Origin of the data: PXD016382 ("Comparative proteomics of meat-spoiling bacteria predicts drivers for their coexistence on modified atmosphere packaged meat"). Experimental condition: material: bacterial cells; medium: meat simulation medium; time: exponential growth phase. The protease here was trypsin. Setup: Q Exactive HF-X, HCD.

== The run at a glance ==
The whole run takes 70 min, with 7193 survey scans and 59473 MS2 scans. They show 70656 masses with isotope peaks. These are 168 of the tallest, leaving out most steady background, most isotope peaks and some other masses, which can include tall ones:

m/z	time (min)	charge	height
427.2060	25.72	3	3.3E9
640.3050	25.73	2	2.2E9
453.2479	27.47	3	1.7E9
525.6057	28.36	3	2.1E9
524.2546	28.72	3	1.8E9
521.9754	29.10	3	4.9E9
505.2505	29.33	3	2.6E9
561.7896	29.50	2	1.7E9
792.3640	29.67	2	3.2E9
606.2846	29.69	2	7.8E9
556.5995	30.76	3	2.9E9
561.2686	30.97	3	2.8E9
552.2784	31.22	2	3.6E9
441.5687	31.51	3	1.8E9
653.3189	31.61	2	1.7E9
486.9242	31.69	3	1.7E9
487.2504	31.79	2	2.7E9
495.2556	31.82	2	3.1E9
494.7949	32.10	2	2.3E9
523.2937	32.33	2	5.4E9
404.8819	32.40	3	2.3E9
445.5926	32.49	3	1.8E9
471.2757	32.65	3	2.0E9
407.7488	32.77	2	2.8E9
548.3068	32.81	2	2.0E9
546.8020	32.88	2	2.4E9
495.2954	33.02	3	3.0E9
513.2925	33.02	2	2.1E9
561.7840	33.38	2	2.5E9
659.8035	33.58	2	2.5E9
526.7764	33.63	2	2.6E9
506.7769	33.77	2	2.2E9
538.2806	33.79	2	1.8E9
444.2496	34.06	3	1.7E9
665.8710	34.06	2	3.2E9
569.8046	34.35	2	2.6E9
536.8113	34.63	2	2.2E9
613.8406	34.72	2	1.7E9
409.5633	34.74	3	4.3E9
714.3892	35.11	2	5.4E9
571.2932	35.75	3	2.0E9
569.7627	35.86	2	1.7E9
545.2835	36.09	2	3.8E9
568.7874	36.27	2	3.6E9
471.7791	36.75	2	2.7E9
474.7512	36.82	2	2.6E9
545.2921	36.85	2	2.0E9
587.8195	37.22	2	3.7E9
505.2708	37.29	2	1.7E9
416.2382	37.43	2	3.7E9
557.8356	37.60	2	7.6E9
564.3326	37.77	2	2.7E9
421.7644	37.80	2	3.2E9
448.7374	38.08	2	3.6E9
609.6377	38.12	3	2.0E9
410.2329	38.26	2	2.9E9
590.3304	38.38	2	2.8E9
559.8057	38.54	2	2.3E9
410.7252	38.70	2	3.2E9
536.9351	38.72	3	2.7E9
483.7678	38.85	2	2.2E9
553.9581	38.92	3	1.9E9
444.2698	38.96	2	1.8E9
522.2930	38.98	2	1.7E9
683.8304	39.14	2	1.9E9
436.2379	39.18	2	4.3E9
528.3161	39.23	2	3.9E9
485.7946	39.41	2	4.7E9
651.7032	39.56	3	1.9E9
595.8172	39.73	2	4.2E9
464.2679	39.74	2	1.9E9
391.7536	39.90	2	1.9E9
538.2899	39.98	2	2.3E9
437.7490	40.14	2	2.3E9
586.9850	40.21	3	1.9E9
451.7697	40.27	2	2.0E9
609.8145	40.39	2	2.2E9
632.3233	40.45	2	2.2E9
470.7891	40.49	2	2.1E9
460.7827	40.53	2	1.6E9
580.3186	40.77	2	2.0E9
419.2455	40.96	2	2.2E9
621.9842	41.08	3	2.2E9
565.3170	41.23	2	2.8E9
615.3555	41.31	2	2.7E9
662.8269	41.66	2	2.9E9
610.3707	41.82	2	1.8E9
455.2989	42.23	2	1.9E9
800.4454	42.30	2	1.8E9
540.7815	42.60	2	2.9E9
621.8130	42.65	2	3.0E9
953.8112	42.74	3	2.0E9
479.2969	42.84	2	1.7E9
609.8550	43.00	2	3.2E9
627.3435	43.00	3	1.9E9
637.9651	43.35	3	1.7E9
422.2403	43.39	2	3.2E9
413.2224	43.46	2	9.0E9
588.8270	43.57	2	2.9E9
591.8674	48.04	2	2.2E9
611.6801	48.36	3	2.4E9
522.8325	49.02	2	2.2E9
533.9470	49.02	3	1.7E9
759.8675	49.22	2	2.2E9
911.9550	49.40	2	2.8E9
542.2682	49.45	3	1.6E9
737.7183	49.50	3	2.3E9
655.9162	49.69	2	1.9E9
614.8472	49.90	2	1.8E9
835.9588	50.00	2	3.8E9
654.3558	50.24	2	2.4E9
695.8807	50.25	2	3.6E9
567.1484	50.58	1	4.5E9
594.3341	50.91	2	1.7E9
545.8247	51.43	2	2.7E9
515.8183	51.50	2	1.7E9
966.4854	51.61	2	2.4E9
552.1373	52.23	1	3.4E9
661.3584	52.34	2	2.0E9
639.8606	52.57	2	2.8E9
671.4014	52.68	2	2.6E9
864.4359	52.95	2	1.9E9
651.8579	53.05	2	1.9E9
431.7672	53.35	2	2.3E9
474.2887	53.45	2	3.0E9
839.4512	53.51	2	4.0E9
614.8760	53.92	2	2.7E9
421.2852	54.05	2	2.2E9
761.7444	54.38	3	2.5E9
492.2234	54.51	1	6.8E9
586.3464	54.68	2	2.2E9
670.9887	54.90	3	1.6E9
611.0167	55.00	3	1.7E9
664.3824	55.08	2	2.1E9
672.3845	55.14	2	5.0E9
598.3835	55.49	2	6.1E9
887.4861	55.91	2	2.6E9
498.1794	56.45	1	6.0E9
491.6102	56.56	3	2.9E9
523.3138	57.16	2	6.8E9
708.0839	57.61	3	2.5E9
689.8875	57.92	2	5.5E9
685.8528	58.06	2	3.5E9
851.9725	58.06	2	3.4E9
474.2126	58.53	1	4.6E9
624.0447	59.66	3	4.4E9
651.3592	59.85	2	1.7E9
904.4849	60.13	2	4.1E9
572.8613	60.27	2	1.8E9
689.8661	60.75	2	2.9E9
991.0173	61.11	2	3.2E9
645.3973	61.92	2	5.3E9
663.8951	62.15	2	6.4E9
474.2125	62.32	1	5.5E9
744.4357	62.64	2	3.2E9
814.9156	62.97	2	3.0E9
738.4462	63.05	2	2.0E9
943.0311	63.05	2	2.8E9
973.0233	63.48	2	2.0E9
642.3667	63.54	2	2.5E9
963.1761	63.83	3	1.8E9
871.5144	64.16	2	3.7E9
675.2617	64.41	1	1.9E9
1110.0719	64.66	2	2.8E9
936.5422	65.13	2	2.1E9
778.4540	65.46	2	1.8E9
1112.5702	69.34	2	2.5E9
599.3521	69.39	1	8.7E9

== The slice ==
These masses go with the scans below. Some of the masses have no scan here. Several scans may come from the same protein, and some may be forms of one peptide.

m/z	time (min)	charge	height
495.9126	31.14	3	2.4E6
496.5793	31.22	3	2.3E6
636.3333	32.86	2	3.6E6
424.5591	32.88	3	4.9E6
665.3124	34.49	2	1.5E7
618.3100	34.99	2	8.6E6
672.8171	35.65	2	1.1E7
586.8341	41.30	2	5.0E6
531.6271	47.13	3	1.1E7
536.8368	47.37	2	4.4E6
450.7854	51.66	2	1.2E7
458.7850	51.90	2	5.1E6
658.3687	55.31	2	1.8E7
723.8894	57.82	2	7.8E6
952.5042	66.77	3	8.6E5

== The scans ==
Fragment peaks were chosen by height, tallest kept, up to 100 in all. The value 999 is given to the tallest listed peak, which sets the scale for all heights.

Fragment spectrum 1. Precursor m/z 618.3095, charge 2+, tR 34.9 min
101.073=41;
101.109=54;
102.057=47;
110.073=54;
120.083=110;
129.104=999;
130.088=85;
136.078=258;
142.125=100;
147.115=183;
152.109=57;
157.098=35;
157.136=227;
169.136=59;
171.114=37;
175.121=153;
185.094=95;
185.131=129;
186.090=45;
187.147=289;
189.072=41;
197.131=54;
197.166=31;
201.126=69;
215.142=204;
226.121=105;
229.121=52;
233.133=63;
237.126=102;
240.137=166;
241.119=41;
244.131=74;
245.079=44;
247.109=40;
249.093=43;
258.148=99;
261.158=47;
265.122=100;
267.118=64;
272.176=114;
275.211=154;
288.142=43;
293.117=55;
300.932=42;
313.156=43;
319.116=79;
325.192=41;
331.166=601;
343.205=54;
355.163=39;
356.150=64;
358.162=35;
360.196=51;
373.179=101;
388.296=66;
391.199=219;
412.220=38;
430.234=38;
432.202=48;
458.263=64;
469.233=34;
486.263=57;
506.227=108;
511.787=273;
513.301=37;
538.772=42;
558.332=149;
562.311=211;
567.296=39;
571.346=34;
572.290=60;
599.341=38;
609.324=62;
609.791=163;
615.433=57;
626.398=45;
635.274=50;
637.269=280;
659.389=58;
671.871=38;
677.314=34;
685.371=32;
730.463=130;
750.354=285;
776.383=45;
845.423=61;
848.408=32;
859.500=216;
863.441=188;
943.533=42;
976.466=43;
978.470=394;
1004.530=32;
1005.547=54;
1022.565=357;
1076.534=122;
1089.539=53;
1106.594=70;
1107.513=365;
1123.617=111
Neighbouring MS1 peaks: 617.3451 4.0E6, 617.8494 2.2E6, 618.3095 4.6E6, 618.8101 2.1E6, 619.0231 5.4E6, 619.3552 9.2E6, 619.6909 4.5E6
Peak identities: [(175.121, "y1 +R"), (391.199, "y3 +SE"), (506.227, "y4 +D"), (637.269, "y5 +M"), (750.354, "y6 +L"), (863.441, "y7 +L"), (978.470, "y8 +D"), (1107.513, "y9 +E"), (258.148, "b2 +KE"), (373.179, "b3 +D"), (486.263, "b4 +L"), (845.423, "b7 +LMD"), (240.137, "b2-18"), (241.119, "b2-17"), (355.163, "b3-18"), (356.150, "b3-17"), (469.233, "b4-17"), (101.109, "a1"), (609.791, "p-17(2+)"), (102.057, "Imm-E")]
Suggested sequence: KEDLLMDSER
Probability: 99%
From: Transcription termination factor Rho (rho, A0A2R7ZVK2)

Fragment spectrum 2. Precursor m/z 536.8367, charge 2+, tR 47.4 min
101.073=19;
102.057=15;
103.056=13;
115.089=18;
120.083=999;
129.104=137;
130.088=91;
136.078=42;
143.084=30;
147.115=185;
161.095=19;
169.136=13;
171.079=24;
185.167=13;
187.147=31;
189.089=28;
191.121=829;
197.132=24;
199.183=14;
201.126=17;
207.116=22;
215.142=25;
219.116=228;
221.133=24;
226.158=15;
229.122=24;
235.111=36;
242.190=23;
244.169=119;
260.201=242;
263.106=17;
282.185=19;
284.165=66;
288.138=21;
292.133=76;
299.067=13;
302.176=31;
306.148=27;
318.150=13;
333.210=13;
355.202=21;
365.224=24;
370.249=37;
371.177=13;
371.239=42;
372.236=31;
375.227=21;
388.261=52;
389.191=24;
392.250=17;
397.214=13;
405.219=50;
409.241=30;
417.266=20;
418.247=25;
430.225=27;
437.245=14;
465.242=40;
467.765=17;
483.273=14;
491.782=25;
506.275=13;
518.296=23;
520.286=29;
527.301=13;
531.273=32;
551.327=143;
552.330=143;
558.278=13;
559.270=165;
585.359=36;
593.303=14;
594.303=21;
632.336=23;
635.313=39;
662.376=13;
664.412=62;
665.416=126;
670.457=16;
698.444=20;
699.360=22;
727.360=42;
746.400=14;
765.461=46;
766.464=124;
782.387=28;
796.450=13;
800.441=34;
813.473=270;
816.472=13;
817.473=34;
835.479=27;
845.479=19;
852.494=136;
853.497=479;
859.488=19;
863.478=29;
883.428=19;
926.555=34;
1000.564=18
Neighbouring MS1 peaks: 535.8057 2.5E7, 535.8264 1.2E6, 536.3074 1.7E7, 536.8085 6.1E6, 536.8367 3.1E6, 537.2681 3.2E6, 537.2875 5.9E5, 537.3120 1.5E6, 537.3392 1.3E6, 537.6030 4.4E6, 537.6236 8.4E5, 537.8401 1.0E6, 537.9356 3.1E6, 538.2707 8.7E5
Peak identities: [(147.115, "y1 +K"), (260.201, "y2 +I"), (375.227, "y3 +D"), (417.266, "b3 +RIF"), (585.359, "b5 +PA"), (698.444, "b6 +I"), (813.473, "b7 +D"), (926.555, "b8 +I"), (129.104, "y1-18"), (130.088, "y1-17"), (242.190, "y2-18"), (796.450, "b7-17"), (282.185, "internal-PAI"), (397.214, "internal-PAID"), (120.083, "Imm-F")]
Suggested sequence: RIFPAIDIK
Probability: 98%
From: Transcription termination factor Rho (rho, A0A2R7ZVK2)
Likely interfering peptide: AFSTLYQLK/2 at m/z 535.81, with b2 219.116, b3 306.148, y3 388.261, b5 520.286, y4 551.327, y5 664.412, y6 765.461, y7 852.494

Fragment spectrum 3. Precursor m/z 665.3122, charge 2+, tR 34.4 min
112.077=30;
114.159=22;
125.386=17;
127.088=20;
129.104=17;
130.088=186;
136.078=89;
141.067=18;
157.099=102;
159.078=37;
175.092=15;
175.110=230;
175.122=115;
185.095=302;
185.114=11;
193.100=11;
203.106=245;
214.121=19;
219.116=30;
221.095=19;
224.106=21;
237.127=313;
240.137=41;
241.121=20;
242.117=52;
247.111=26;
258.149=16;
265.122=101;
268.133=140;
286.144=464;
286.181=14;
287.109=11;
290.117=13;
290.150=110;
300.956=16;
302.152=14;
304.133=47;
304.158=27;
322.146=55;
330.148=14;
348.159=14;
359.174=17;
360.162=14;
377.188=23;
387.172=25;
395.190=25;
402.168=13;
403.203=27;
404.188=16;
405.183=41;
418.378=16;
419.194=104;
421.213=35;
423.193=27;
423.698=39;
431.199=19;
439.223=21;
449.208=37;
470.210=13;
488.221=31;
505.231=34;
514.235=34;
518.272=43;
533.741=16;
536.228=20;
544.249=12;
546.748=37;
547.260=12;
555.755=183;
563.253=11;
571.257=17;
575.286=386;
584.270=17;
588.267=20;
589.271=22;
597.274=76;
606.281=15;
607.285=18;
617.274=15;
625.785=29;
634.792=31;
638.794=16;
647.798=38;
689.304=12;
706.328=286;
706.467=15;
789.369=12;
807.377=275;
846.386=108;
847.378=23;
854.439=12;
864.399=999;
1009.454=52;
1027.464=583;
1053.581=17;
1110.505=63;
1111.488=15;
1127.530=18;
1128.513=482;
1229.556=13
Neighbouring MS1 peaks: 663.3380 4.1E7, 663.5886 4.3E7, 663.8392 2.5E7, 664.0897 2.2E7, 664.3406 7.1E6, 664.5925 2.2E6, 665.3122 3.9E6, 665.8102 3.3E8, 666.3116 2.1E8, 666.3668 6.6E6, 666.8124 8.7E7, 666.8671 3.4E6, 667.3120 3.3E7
Peak identities: [(854.439, "y7"), (1127.530, "y10 +TGD"), (304.133, "b3 +AMT"), (129.104, "y1-18"), (130.088, "y1-17"), (1009.454, "y9-17"), (505.231, "y9-17(2+)"), (1110.505, "y10-17"), (555.755, "y10-17(2+)"), (175.092, "a2"), (136.078, "Imm-Y")]
Suggested sequence: AMTGDSLEYTNK
Probability: 85%
From: Transcription termination factor Rho (rho, A0A2R7ZVK2)

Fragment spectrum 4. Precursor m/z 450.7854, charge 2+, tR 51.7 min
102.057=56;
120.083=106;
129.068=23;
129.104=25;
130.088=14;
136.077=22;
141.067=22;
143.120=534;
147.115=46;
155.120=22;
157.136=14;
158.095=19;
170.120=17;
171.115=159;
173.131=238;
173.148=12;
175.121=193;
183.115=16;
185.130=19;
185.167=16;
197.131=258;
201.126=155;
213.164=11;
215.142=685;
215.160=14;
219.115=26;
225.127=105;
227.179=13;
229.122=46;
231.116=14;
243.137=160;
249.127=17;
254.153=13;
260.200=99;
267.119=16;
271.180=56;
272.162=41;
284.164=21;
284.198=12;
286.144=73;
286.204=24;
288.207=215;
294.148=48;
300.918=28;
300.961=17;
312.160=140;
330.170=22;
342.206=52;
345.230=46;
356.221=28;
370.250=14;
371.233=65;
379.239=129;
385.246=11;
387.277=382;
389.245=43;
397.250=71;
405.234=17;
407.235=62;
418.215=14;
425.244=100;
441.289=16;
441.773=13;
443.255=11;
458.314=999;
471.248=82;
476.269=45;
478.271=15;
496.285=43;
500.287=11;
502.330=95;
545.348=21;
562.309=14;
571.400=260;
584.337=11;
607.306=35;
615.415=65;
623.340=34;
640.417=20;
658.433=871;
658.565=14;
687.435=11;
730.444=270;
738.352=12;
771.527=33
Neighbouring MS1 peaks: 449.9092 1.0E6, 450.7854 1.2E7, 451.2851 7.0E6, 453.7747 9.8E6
Peak identities: [(175.121, "y1 +R"), (288.207, "y2 +L"), (387.277, "y3 +V"), (458.314, "y4 +A"), (571.400, "y5 +L"), (286.204, "y5(2+)"), (658.433, "y6 +S"), (771.527, "y7 +L"), (243.137, "b2 +EL"), (330.170, "b3 +S"), (443.255, "b4 +L"), (158.095, "y1-17"), (271.180, "y2-17"), (370.250, "y3-17"), (441.289, "y4-17"), (640.417, "y6-18"), (225.127, "b2-18"), (312.160, "b3-18"), (425.244, "b4-18"), (496.285, "b5-18"), (102.057, "a1"), (215.142, "a2"), (143.120, "internal-AV-28"), (157.136, "internal-LA-28"), (171.115, "internal-AV"), (173.131, "internal-LS-28"), (183.115, "internal-LS-18"), (185.130, "internal-LA"), (185.167, "internal-VL-28"), (201.126, "internal-LS"), (213.164, "internal-VL"), (254.153, "internal-SLA-18"), (272.162, "internal-SLA"), (371.233, "internal-SLAV")]
Suggested sequence: ELSLAVLR
Probability: 99%
From: Transcription termination factor Rho (rho, A0A2R7ZVK2)

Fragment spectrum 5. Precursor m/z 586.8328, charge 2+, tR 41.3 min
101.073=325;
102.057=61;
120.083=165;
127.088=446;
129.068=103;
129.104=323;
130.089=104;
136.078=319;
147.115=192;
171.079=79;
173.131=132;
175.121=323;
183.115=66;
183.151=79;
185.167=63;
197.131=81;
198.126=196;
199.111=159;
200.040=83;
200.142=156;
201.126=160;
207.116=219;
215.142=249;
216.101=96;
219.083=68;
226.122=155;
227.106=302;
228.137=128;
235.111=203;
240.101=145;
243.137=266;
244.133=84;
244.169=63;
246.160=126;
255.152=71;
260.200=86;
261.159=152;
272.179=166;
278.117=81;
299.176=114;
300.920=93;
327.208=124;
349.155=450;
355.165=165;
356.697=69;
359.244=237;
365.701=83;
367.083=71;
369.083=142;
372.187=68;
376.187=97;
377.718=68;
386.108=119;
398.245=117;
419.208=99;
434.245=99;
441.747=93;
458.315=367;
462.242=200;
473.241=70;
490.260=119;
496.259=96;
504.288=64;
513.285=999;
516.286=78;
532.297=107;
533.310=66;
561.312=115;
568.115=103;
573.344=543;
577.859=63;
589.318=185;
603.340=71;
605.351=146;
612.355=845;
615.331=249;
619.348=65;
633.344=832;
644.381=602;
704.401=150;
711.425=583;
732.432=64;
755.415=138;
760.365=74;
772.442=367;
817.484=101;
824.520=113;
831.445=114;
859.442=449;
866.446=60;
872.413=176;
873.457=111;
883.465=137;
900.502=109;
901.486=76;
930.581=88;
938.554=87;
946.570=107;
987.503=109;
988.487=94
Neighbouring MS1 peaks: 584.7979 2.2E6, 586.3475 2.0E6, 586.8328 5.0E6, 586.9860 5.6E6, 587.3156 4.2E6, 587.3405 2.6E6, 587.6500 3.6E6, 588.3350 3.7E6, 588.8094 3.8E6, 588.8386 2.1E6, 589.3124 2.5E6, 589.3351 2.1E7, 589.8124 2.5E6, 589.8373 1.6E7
Peak identities: [(175.121, "y1 +R"), (513.285, "y5"), (612.355, "y6 +V"), (711.425, "y7 +V"), (938.554, "y9 +NL"), (235.111, "b2 +AY"), (349.155, "b3 +N"), (462.242, "b4 +L"), (561.312, "b5 +V"), (496.259, "y5-17"), (207.116, "a2"), (434.245, "a4"), (327.208, "internal-NLV"), (136.078, "Imm-Y")]
Suggested sequence: AYNLVVPPSGR
Probability: 99%
From: Transcription termination factor Rho (rho, A0A2R7ZVK2)
Likely interfering peptide: FRDLTPEQQADVIAR/3 at m/z 586.99, with y2 246.160, y3 359.244, b3 419.208, y4 458.315, b4 532.297, y5 573.344, b5 633.344, y6 644.381, y7 772.442, b7 859.442, y8 900.502, b8 987.503

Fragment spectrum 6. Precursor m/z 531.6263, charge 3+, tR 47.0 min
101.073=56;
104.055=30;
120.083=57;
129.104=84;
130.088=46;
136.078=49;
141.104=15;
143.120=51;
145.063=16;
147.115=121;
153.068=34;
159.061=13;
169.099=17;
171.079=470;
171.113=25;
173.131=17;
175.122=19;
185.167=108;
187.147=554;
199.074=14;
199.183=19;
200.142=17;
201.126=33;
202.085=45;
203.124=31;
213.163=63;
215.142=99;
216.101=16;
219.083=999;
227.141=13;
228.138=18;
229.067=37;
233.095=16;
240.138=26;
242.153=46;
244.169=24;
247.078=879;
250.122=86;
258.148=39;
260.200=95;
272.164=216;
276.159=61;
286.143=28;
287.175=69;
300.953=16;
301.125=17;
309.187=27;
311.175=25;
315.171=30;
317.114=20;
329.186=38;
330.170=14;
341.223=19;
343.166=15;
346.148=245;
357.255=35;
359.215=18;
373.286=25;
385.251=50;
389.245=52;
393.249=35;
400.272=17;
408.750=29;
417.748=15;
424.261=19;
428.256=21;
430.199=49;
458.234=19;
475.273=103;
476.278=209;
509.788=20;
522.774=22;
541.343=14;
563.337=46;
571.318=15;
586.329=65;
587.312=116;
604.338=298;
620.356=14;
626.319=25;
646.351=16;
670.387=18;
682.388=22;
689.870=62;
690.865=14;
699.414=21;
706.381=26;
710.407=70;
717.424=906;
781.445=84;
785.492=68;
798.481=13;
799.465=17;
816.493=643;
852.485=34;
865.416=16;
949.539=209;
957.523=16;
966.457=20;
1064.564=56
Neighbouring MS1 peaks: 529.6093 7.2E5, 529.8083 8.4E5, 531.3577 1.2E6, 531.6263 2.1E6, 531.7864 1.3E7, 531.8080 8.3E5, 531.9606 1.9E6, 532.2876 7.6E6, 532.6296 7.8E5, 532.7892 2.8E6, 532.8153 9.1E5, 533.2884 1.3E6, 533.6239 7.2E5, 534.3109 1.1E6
Peak identities: [(147.115, "y1 +K"), (244.169, "y2 +P"), (400.272, "y3 +R"), (563.337, "y4 +Y"), (710.407, "y5 +F"), (781.445, "y6 +A"), (852.485, "y7 +A"), (949.539, "y8 +P"), (475.273, "y8(2+)"), (1064.564, "y9 +D"), (646.351, "y12(2+) +GGI"), (689.870, "y13(2+) +S"), (215.142, "b2 +TL"), (129.104, "y1-18"), (130.088, "y1-17"), (227.141, "y2-17"), (626.319, "b7-18"), (187.147, "a2"), (120.083, "Imm-F"), (136.078, "Imm-Y")]
Suggested sequence: TLSGGIDPAAFYRPK
Probability: 99%
From: Transcription termination factor Rho (rho, A0A2R7ZVK2)
Likely interfering peptide: DMVLQSLEK/2 at m/z 531.79, with b2 247.078, y2 276.159, b3 346.148, y3 389.245, y4 476.278, y5 604.338, y6 717.424, y7 816.493

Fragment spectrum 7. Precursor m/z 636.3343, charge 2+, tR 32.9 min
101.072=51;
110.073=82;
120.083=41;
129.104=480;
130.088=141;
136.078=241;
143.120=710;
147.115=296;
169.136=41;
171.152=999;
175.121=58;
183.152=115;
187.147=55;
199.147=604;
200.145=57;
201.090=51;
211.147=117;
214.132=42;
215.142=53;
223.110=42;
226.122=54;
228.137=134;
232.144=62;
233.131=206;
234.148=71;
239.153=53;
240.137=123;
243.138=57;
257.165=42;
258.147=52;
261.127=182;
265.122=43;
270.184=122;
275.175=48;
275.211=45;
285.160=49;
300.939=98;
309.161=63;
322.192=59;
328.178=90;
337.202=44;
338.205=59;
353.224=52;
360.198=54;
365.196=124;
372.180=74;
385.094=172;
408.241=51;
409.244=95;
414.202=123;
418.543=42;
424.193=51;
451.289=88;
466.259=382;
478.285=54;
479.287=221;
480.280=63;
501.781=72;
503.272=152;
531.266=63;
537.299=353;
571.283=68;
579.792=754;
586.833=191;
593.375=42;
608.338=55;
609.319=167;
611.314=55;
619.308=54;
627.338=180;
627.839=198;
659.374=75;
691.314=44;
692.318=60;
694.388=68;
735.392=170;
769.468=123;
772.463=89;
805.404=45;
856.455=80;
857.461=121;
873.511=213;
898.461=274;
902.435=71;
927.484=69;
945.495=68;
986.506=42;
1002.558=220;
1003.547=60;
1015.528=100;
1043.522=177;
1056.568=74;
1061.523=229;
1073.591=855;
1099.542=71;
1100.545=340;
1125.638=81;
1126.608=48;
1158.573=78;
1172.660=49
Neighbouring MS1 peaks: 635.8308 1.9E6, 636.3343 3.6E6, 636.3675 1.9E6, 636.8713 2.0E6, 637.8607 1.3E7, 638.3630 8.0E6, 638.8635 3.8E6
Peak identities: [(147.115, "y1 +K"), (275.211, "y2 +K"), (735.392, "y6"), (898.461, "y7 +Y"), (1061.523, "y8 +Y"), (531.266, "y8(2+)"), (1158.573, "y9 +P"), (579.792, "y9(2+)"), (211.147, "b2 +IP"), (129.104, "y1-18"), (130.088, "y1-17"), (503.272, "y4-17"), (1043.522, "y8-18"), (571.283, "y9-17(2+)"), (183.152, "a2"), (101.072, "Imm-Q"), (136.078, "Imm-Y")]
Suggested sequence: IPYYSQMNKK
Probability: 99%
From: Transcription termination factor Rho (rho, A0A2R7ZVK2)

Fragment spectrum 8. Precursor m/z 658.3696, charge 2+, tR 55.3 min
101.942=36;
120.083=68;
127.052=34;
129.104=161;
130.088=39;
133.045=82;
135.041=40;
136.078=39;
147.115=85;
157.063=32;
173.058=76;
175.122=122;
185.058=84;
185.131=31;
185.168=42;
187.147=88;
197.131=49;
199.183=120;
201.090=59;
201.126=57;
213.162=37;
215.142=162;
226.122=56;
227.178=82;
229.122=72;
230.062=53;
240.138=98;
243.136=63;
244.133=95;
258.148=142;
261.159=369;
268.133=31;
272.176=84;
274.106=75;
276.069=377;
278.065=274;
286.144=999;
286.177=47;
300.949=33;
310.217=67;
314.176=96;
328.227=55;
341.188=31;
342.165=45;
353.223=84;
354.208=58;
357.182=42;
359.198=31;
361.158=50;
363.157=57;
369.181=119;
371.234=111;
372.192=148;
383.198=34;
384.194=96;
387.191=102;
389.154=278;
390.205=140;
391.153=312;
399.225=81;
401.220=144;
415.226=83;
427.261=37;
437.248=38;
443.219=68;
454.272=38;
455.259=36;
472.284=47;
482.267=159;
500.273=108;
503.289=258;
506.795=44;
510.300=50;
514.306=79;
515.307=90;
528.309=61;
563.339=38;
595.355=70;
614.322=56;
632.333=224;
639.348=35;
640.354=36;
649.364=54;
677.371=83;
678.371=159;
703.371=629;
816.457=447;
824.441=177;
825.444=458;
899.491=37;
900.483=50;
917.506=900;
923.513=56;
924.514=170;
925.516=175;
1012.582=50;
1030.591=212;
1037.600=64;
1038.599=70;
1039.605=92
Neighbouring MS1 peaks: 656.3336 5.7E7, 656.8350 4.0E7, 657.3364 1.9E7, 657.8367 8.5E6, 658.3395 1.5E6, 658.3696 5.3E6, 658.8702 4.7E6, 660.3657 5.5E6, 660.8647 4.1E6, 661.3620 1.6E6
Peak identities: [(147.115, "y1 +K"), (261.159, "y2 +N"), (390.205, "y3 +E"), (503.289, "y4 +L"), (632.333, "y5 +E"), (703.371, "y6 +A"), (816.457, "y7 +L"), (917.506, "y8 +T"), (1030.591, "y9 +L"), (173.058, "b2 +GD"), (286.144, "b3 +L"), (399.225, "b4 +L"), (500.273, "b5 +T"), (129.104, "y1-18"), (130.088, "y1-17"), (244.133, "y2-17"), (372.192, "y3-18"), (614.322, "y5-18"), (899.491, "y8-18"), (900.483, "y8-17"), (1012.582, "y9-18"), (506.795, "y9-18(2+)"), (563.339, "y10-18(2+)"), (268.133, "b3-18"), (482.267, "b5-18"), (595.355, "b6-18"), (258.148, "a3"), (371.234, "a4"), (472.284, "a5"), (649.364, "p-18(2+)"), (185.131, "internal-LA"), (187.147, "internal-LT-28"), (197.131, "internal-LT-18"), (199.183, "internal-LL-28"), (201.090, "internal-AE"), (201.126, "internal-DL-28"), (215.142, "internal-LT"), (227.178, "internal-LL"), (229.122, "internal-DL"), (243.136, "internal-EL"), (310.217, "internal-LLT-18"), (314.176, "internal-LAE"), (328.227, "internal-LLT"), (357.182, "internal-LEN"), (415.226, "internal-TLAE"), (427.261, "internal-LAEL"), (443.219, "internal-AELE")]
Suggested sequence: GDLLTLAELENK
Probability: 99%
From: Transcription termination factor Rho (rho, A0A2R7ZVK2)

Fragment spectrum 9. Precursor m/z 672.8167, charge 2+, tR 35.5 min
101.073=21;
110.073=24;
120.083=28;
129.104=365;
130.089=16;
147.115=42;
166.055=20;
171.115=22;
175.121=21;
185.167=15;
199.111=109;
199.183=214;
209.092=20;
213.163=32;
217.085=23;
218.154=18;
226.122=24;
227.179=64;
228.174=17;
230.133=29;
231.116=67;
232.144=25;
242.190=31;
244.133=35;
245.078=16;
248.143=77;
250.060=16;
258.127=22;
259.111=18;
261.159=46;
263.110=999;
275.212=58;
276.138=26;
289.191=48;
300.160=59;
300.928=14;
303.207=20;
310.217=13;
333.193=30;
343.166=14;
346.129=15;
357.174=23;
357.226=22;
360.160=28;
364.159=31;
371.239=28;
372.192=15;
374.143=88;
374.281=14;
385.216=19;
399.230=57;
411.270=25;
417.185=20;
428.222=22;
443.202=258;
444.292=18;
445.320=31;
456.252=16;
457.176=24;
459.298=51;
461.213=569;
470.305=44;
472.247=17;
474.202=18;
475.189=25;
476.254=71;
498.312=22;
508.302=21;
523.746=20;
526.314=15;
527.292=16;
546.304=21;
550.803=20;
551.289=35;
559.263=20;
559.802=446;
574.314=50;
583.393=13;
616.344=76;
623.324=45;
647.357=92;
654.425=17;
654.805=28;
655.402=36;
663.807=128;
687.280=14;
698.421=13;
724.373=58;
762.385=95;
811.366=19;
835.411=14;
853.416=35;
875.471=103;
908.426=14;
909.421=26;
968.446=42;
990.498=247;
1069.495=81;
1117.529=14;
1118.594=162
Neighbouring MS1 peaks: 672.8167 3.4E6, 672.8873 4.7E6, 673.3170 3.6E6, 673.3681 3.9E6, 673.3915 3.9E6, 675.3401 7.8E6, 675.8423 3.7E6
Peak identities: [(147.115, "y1 +K"), (261.159, "y2 +N"), (476.254, "y4 +SQ"), (623.324, "y5 +F"), (724.373, "y6 +T"), (853.416, "y7 +E"), (968.446, "y8 +D"), (1069.495, "y9 +T"), (276.138, "b2 +QF"), (129.104, "y1-18"), (130.089, "y1-17"), (244.133, "y2-17"), (372.192, "y3-17"), (835.411, "y7-18"), (258.127, "b2-18"), (259.111, "b2-17"), (360.160, "b3-17"), (474.202, "b4-18"), (475.189, "b4-17"), (101.073, "a1"), (248.143, "a2"), (663.807, "p-18(2+)"), (120.083, "Imm-F")]
Suggested sequence: QFTDETFSQNK
Probability: 90%
From: Transcription termination factor Rho (rho, A0A2R7ZVK2)
Likely interfering peptide: IIKDLDTNVTGR/2 at m/z 672.89, with y1 175.121, b2 227.179, y2 232.144, y3 333.193, b4 470.305, y5 546.304, b5 583.393, y6 647.357, b6 698.421, y7 762.385, y8 875.471, y9 990.498, y10 1118.594

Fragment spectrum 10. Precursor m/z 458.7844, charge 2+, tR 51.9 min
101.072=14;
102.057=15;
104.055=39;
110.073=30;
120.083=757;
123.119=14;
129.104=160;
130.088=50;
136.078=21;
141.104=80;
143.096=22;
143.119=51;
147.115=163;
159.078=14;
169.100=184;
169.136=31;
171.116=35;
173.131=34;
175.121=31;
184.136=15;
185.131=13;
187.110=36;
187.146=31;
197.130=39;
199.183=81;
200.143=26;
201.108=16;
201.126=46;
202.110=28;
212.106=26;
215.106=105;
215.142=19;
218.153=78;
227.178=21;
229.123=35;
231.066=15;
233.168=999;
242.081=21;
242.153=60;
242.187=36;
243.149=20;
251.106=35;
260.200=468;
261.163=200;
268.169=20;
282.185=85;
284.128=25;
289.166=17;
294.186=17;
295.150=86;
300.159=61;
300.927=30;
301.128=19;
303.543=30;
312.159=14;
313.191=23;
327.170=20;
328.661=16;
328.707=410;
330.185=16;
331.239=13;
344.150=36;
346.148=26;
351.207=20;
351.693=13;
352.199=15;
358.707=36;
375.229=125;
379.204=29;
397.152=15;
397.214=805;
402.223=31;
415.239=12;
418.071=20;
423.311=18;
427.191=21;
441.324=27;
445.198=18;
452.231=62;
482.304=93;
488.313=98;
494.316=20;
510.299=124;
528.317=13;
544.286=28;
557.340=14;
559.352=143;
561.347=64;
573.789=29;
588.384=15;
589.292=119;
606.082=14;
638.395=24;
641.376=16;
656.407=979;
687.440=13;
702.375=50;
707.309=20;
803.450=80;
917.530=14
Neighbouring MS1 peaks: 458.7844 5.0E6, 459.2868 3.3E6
Against scan 2, this peptide measures about 156.10 Da lighter. The peaks in common include that scan's y1, y2 and y3. Moved by the same mass: scan 2's b3 to 261.163 (b2 here).
Peak identities: [(147.115, "y1 +K"), (260.200, "y2 +I"), (375.229, "y3 +D"), (488.313, "y4 +I"), (559.352, "y5 +A"), (656.407, "y6 +P"), (328.707, "y6(2+)"), (261.163, "b2 +IF"), (129.104, "y1-18"), (130.088, "y1-17"), (242.187, "y2-18"), (638.395, "y6-18"), (243.149, "b2-18"), (233.168, "a2"), (141.104, "internal-PA-28"), (169.100, "internal-PA"), (185.131, "internal-AI"), (201.126, "internal-ID-28"), (229.123, "internal-ID"), (282.185, "internal-PAI"), (300.159, "internal-AID"), (397.214, "internal-PAID"), (510.299, "internal-PAIDI"), (120.083, "Imm-F")]
Suggested sequence: IFPAIDIK
Probability: 98%
From: Transcription termination factor Rho (rho, A0A2R7ZVK2)

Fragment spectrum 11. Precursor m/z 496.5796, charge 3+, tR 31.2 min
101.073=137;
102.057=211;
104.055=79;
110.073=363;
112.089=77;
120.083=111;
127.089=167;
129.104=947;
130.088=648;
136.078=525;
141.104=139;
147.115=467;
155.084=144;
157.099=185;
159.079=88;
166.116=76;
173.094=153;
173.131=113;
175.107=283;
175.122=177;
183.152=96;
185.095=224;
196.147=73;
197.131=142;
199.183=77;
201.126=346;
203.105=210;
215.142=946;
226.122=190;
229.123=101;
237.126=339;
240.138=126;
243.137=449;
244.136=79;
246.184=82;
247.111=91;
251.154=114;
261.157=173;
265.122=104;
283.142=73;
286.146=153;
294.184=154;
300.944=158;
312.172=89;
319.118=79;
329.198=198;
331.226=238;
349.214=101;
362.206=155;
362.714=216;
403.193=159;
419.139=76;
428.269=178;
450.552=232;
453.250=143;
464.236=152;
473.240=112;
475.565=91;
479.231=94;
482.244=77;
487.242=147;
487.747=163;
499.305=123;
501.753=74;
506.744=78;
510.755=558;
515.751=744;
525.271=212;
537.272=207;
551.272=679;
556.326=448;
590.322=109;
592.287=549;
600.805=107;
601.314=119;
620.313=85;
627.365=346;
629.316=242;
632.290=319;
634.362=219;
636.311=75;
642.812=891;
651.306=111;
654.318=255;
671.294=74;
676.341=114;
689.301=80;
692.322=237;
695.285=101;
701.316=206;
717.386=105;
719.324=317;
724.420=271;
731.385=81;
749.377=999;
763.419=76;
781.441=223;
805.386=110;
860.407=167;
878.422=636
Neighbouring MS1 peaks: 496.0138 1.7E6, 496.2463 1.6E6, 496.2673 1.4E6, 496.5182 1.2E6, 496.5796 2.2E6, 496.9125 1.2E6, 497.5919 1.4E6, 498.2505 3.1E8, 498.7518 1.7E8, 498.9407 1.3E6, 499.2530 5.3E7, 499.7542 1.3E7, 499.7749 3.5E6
Peak identities: [(147.115, "y1 +K"), (261.157, "y2 +N"), (362.206, "y3 +T"), (525.271, "y4 +Y"), (654.318, "y5 +E"), (632.290, "b6"), (719.324, "b7 +S"), (129.104, "y1-18"), (130.088, "y1-17"), (244.136, "y2-17"), (173.094, "y3-17(2+)"), (636.311, "y5-18"), (701.316, "b7-18"), (102.057, "Imm-E"), (104.055, "Imm-M"), (112.089, "Imm-R-17"), (136.078, "Imm-Y")]
Suggested sequence: RAMTGDSLEYTNK as its M+2 isotope
Probability: 99%
From: Transcription termination factor Rho (rho, A0A2R7ZVK2)

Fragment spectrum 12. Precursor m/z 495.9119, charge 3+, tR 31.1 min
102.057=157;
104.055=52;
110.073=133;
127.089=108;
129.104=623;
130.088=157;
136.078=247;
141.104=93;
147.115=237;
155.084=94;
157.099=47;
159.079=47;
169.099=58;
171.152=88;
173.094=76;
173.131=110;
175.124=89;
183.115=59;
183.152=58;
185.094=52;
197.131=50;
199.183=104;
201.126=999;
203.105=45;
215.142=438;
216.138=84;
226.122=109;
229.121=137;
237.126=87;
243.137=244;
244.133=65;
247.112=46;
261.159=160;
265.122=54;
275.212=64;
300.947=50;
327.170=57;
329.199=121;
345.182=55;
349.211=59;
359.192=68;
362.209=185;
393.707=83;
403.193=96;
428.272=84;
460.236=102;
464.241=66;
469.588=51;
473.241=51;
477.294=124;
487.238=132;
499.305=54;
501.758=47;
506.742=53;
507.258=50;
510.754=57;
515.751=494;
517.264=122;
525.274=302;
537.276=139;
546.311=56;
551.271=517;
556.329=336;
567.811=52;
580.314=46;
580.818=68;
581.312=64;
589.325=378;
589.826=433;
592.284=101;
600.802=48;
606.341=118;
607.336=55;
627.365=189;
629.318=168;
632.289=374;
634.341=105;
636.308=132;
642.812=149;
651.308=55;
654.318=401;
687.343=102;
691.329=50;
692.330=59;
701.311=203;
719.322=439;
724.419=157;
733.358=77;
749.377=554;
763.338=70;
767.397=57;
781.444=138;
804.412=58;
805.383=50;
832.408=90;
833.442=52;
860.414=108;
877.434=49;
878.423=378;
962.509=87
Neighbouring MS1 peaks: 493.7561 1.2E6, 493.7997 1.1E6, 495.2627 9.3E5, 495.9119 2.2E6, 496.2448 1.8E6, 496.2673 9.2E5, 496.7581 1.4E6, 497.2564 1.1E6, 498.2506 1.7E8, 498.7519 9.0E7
Peak identities: [(147.115, "y1 +K"), (261.159, "y2 +N"), (362.209, "y3 +T"), (525.274, "y4 +Y"), (654.318, "y5 +E"), (767.397, "y6 +L"), (359.192, "b3 +RAM"), (460.236, "b4 +T"), (517.264, "b5 +G"), (632.289, "b6 +D"), (719.322, "b7 +S"), (832.408, "b8 +L"), (129.104, "y1-18"), (130.088, "y1-17"), (244.133, "y2-17"), (345.182, "y3-17"), (173.094, "y3-17(2+)"), (507.258, "y4-18"), (636.308, "y5-18"), (701.311, "b7-18"), (691.329, "a7"), (804.412, "a8"), (102.057, "Imm-E"), (104.055, "Imm-M"), (136.078, "Imm-Y")]
Suggested sequence: RAMTGDSLEYTNK
Probability: 99%
From: Transcription termination factor Rho (rho, A0A2R7ZVK2)

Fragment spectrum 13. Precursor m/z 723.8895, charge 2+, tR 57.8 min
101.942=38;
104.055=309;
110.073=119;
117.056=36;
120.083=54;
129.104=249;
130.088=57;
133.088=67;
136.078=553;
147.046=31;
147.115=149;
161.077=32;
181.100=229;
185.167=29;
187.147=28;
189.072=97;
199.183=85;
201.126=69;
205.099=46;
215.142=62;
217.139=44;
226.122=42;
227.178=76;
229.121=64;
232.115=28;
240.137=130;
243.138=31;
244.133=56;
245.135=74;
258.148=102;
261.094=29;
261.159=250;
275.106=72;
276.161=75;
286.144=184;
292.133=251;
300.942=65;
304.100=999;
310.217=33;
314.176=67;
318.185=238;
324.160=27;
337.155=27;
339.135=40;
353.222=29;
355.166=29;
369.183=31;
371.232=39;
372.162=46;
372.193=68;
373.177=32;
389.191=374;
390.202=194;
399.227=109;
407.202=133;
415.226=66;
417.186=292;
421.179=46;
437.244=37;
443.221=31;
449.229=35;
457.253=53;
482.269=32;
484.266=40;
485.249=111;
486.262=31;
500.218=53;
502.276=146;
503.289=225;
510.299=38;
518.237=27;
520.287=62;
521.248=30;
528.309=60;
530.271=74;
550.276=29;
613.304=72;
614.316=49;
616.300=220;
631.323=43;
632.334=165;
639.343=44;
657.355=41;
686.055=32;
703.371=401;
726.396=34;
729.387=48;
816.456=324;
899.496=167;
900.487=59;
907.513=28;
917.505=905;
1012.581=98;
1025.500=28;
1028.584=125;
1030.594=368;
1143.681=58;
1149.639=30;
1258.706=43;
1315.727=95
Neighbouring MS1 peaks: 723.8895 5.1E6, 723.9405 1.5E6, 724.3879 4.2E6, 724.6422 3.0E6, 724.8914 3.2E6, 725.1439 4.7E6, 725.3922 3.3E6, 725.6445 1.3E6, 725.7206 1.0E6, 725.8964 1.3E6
Relative to scan 8, this peptide measures about 131.04 Da heavier. The peaks in common include scan 8's y2, y3, y4, y5, y6, y7, y8 and y9. Shifted by that mass: scan 8's b2 to 304.100 (b3 here), b3 to 417.186 (b4 here), b4 to 530.271 (b5 here), b5 to 631.323 (b6 here).
Peak identities: [(147.115, "y1 +K"), (261.159, "y2 +N"), (390.202, "y3 +E"), (503.289, "y4 +L"), (632.334, "y5 +E"), (703.371, "y6 +A"), (816.456, "y7 +L"), (917.505, "y8 +T"), (1030.594, "y9 +L"), (1143.681, "y10 +L"), (1258.706, "y11 +D"), (1315.727, "y12 +G"), (189.072, "b2 +MG"), (304.100, "b3 +D"), (417.186, "b4 +L"), (530.271, "b5 +L"), (631.323, "b6 +T"), (129.104, "y1-18"), (130.088, "y1-17"), (244.133, "y2-17"), (372.193, "y3-18"), (373.177, "y3-17"), (486.262, "y4-17"), (899.496, "y8-18"), (900.487, "y8-17"), (1012.581, "y9-18"), (613.304, "b6-18"), (726.396, "b7-18"), (161.077, "a2"), (389.191, "a4"), (502.276, "a5"), (187.147, "internal-LT-28"), (199.183, "internal-LL-28"), (201.126, "internal-DL-28"), (215.142, "internal-LT"), (227.178, "internal-LL"), (229.121, "internal-DL"), (243.138, "internal-EL"), (286.144, "internal-GDL"), (314.176, "internal-LAE"), (399.227, "internal-GDLL"), (415.226, "internal-TLAE"), (443.221, "internal-AELE"), (104.055, "Imm-M")]
Suggested sequence: MGDLLTLAELENK
Probability: 99%
From: Transcription termination factor Rho (rho, A0A2R7ZVK2)

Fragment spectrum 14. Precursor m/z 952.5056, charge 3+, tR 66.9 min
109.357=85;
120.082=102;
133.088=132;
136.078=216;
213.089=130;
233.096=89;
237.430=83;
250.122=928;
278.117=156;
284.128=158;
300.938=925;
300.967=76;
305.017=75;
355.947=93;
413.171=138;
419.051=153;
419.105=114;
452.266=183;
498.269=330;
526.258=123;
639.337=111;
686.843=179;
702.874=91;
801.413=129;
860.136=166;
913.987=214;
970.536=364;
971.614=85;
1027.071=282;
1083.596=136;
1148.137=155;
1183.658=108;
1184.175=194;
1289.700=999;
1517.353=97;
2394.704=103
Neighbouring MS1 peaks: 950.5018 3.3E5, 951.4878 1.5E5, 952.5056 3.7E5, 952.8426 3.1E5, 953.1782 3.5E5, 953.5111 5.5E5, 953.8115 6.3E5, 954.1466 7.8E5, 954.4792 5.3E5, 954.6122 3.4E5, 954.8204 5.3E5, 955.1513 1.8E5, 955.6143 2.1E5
Peak identities: [(686.843, "y11(2+)"), (913.987, "y15(2+)"), (970.536, "y16(2+) +I"), (1027.071, "y17(2+) +I"), (1148.137, "y19(2+) +EL"), (1183.658, "y20(2+) +A"), (1289.700, "y22(2+) +PD"), (860.136, "y22(3+)"), (278.117, "b2 +NY"), (250.122, "a2"), (213.089, "internal-PD"), (284.128, "internal-PDA"), (413.171, "internal-PDAE"), (526.258, "internal-PDAEL"), (639.337, "internal-PDAELI"), (136.078, "Imm-Y")]
Suggested sequence: NYPDAELIILLIDERPEEVTDIER
Probability: 90%
From: Transcription termination factor Rho (rho, A0A2R7ZVK2)

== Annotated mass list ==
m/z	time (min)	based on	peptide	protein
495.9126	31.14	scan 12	RAMTGDSLEYTNK	rho
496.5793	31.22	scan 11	RAMTGDSLEYTNK as its M+2 isotope	rho
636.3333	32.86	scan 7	IPYYSQMNKK	rho
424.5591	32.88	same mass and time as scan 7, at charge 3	IPYYSQMNKK	rho
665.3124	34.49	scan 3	AMTGDSLEYTNK	rho
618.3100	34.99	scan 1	KEDLLMDSER	rho
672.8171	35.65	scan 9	QFTDETFSQNK	rho
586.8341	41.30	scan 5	AYNLVVPPSGR	rho
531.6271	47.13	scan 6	TLSGGIDPAAFYRPK	rho
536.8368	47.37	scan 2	RIFPAIDIK	rho
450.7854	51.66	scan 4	ELSLAVLR	rho
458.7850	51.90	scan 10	IFPAIDIK	rho
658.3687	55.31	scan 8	GDLLTLAELENK	rho
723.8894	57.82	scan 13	MGDLLTLAELENK	rho
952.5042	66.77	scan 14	NYPDAELIILLIDERPEEVTDIER	rho

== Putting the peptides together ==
- Scans 1, 2, 3, 4, 5, 6, 7, 8, 9, 10, 11, 12, 13 and 14: 13 peptides of Transcription termination factor Rho (rho, A0A2R7ZVK2). These scans cover residues 1-13, 27-44, 198-221, 273-298, 353-361, 367-376, 385-397 and 414-424 of its 431 residues.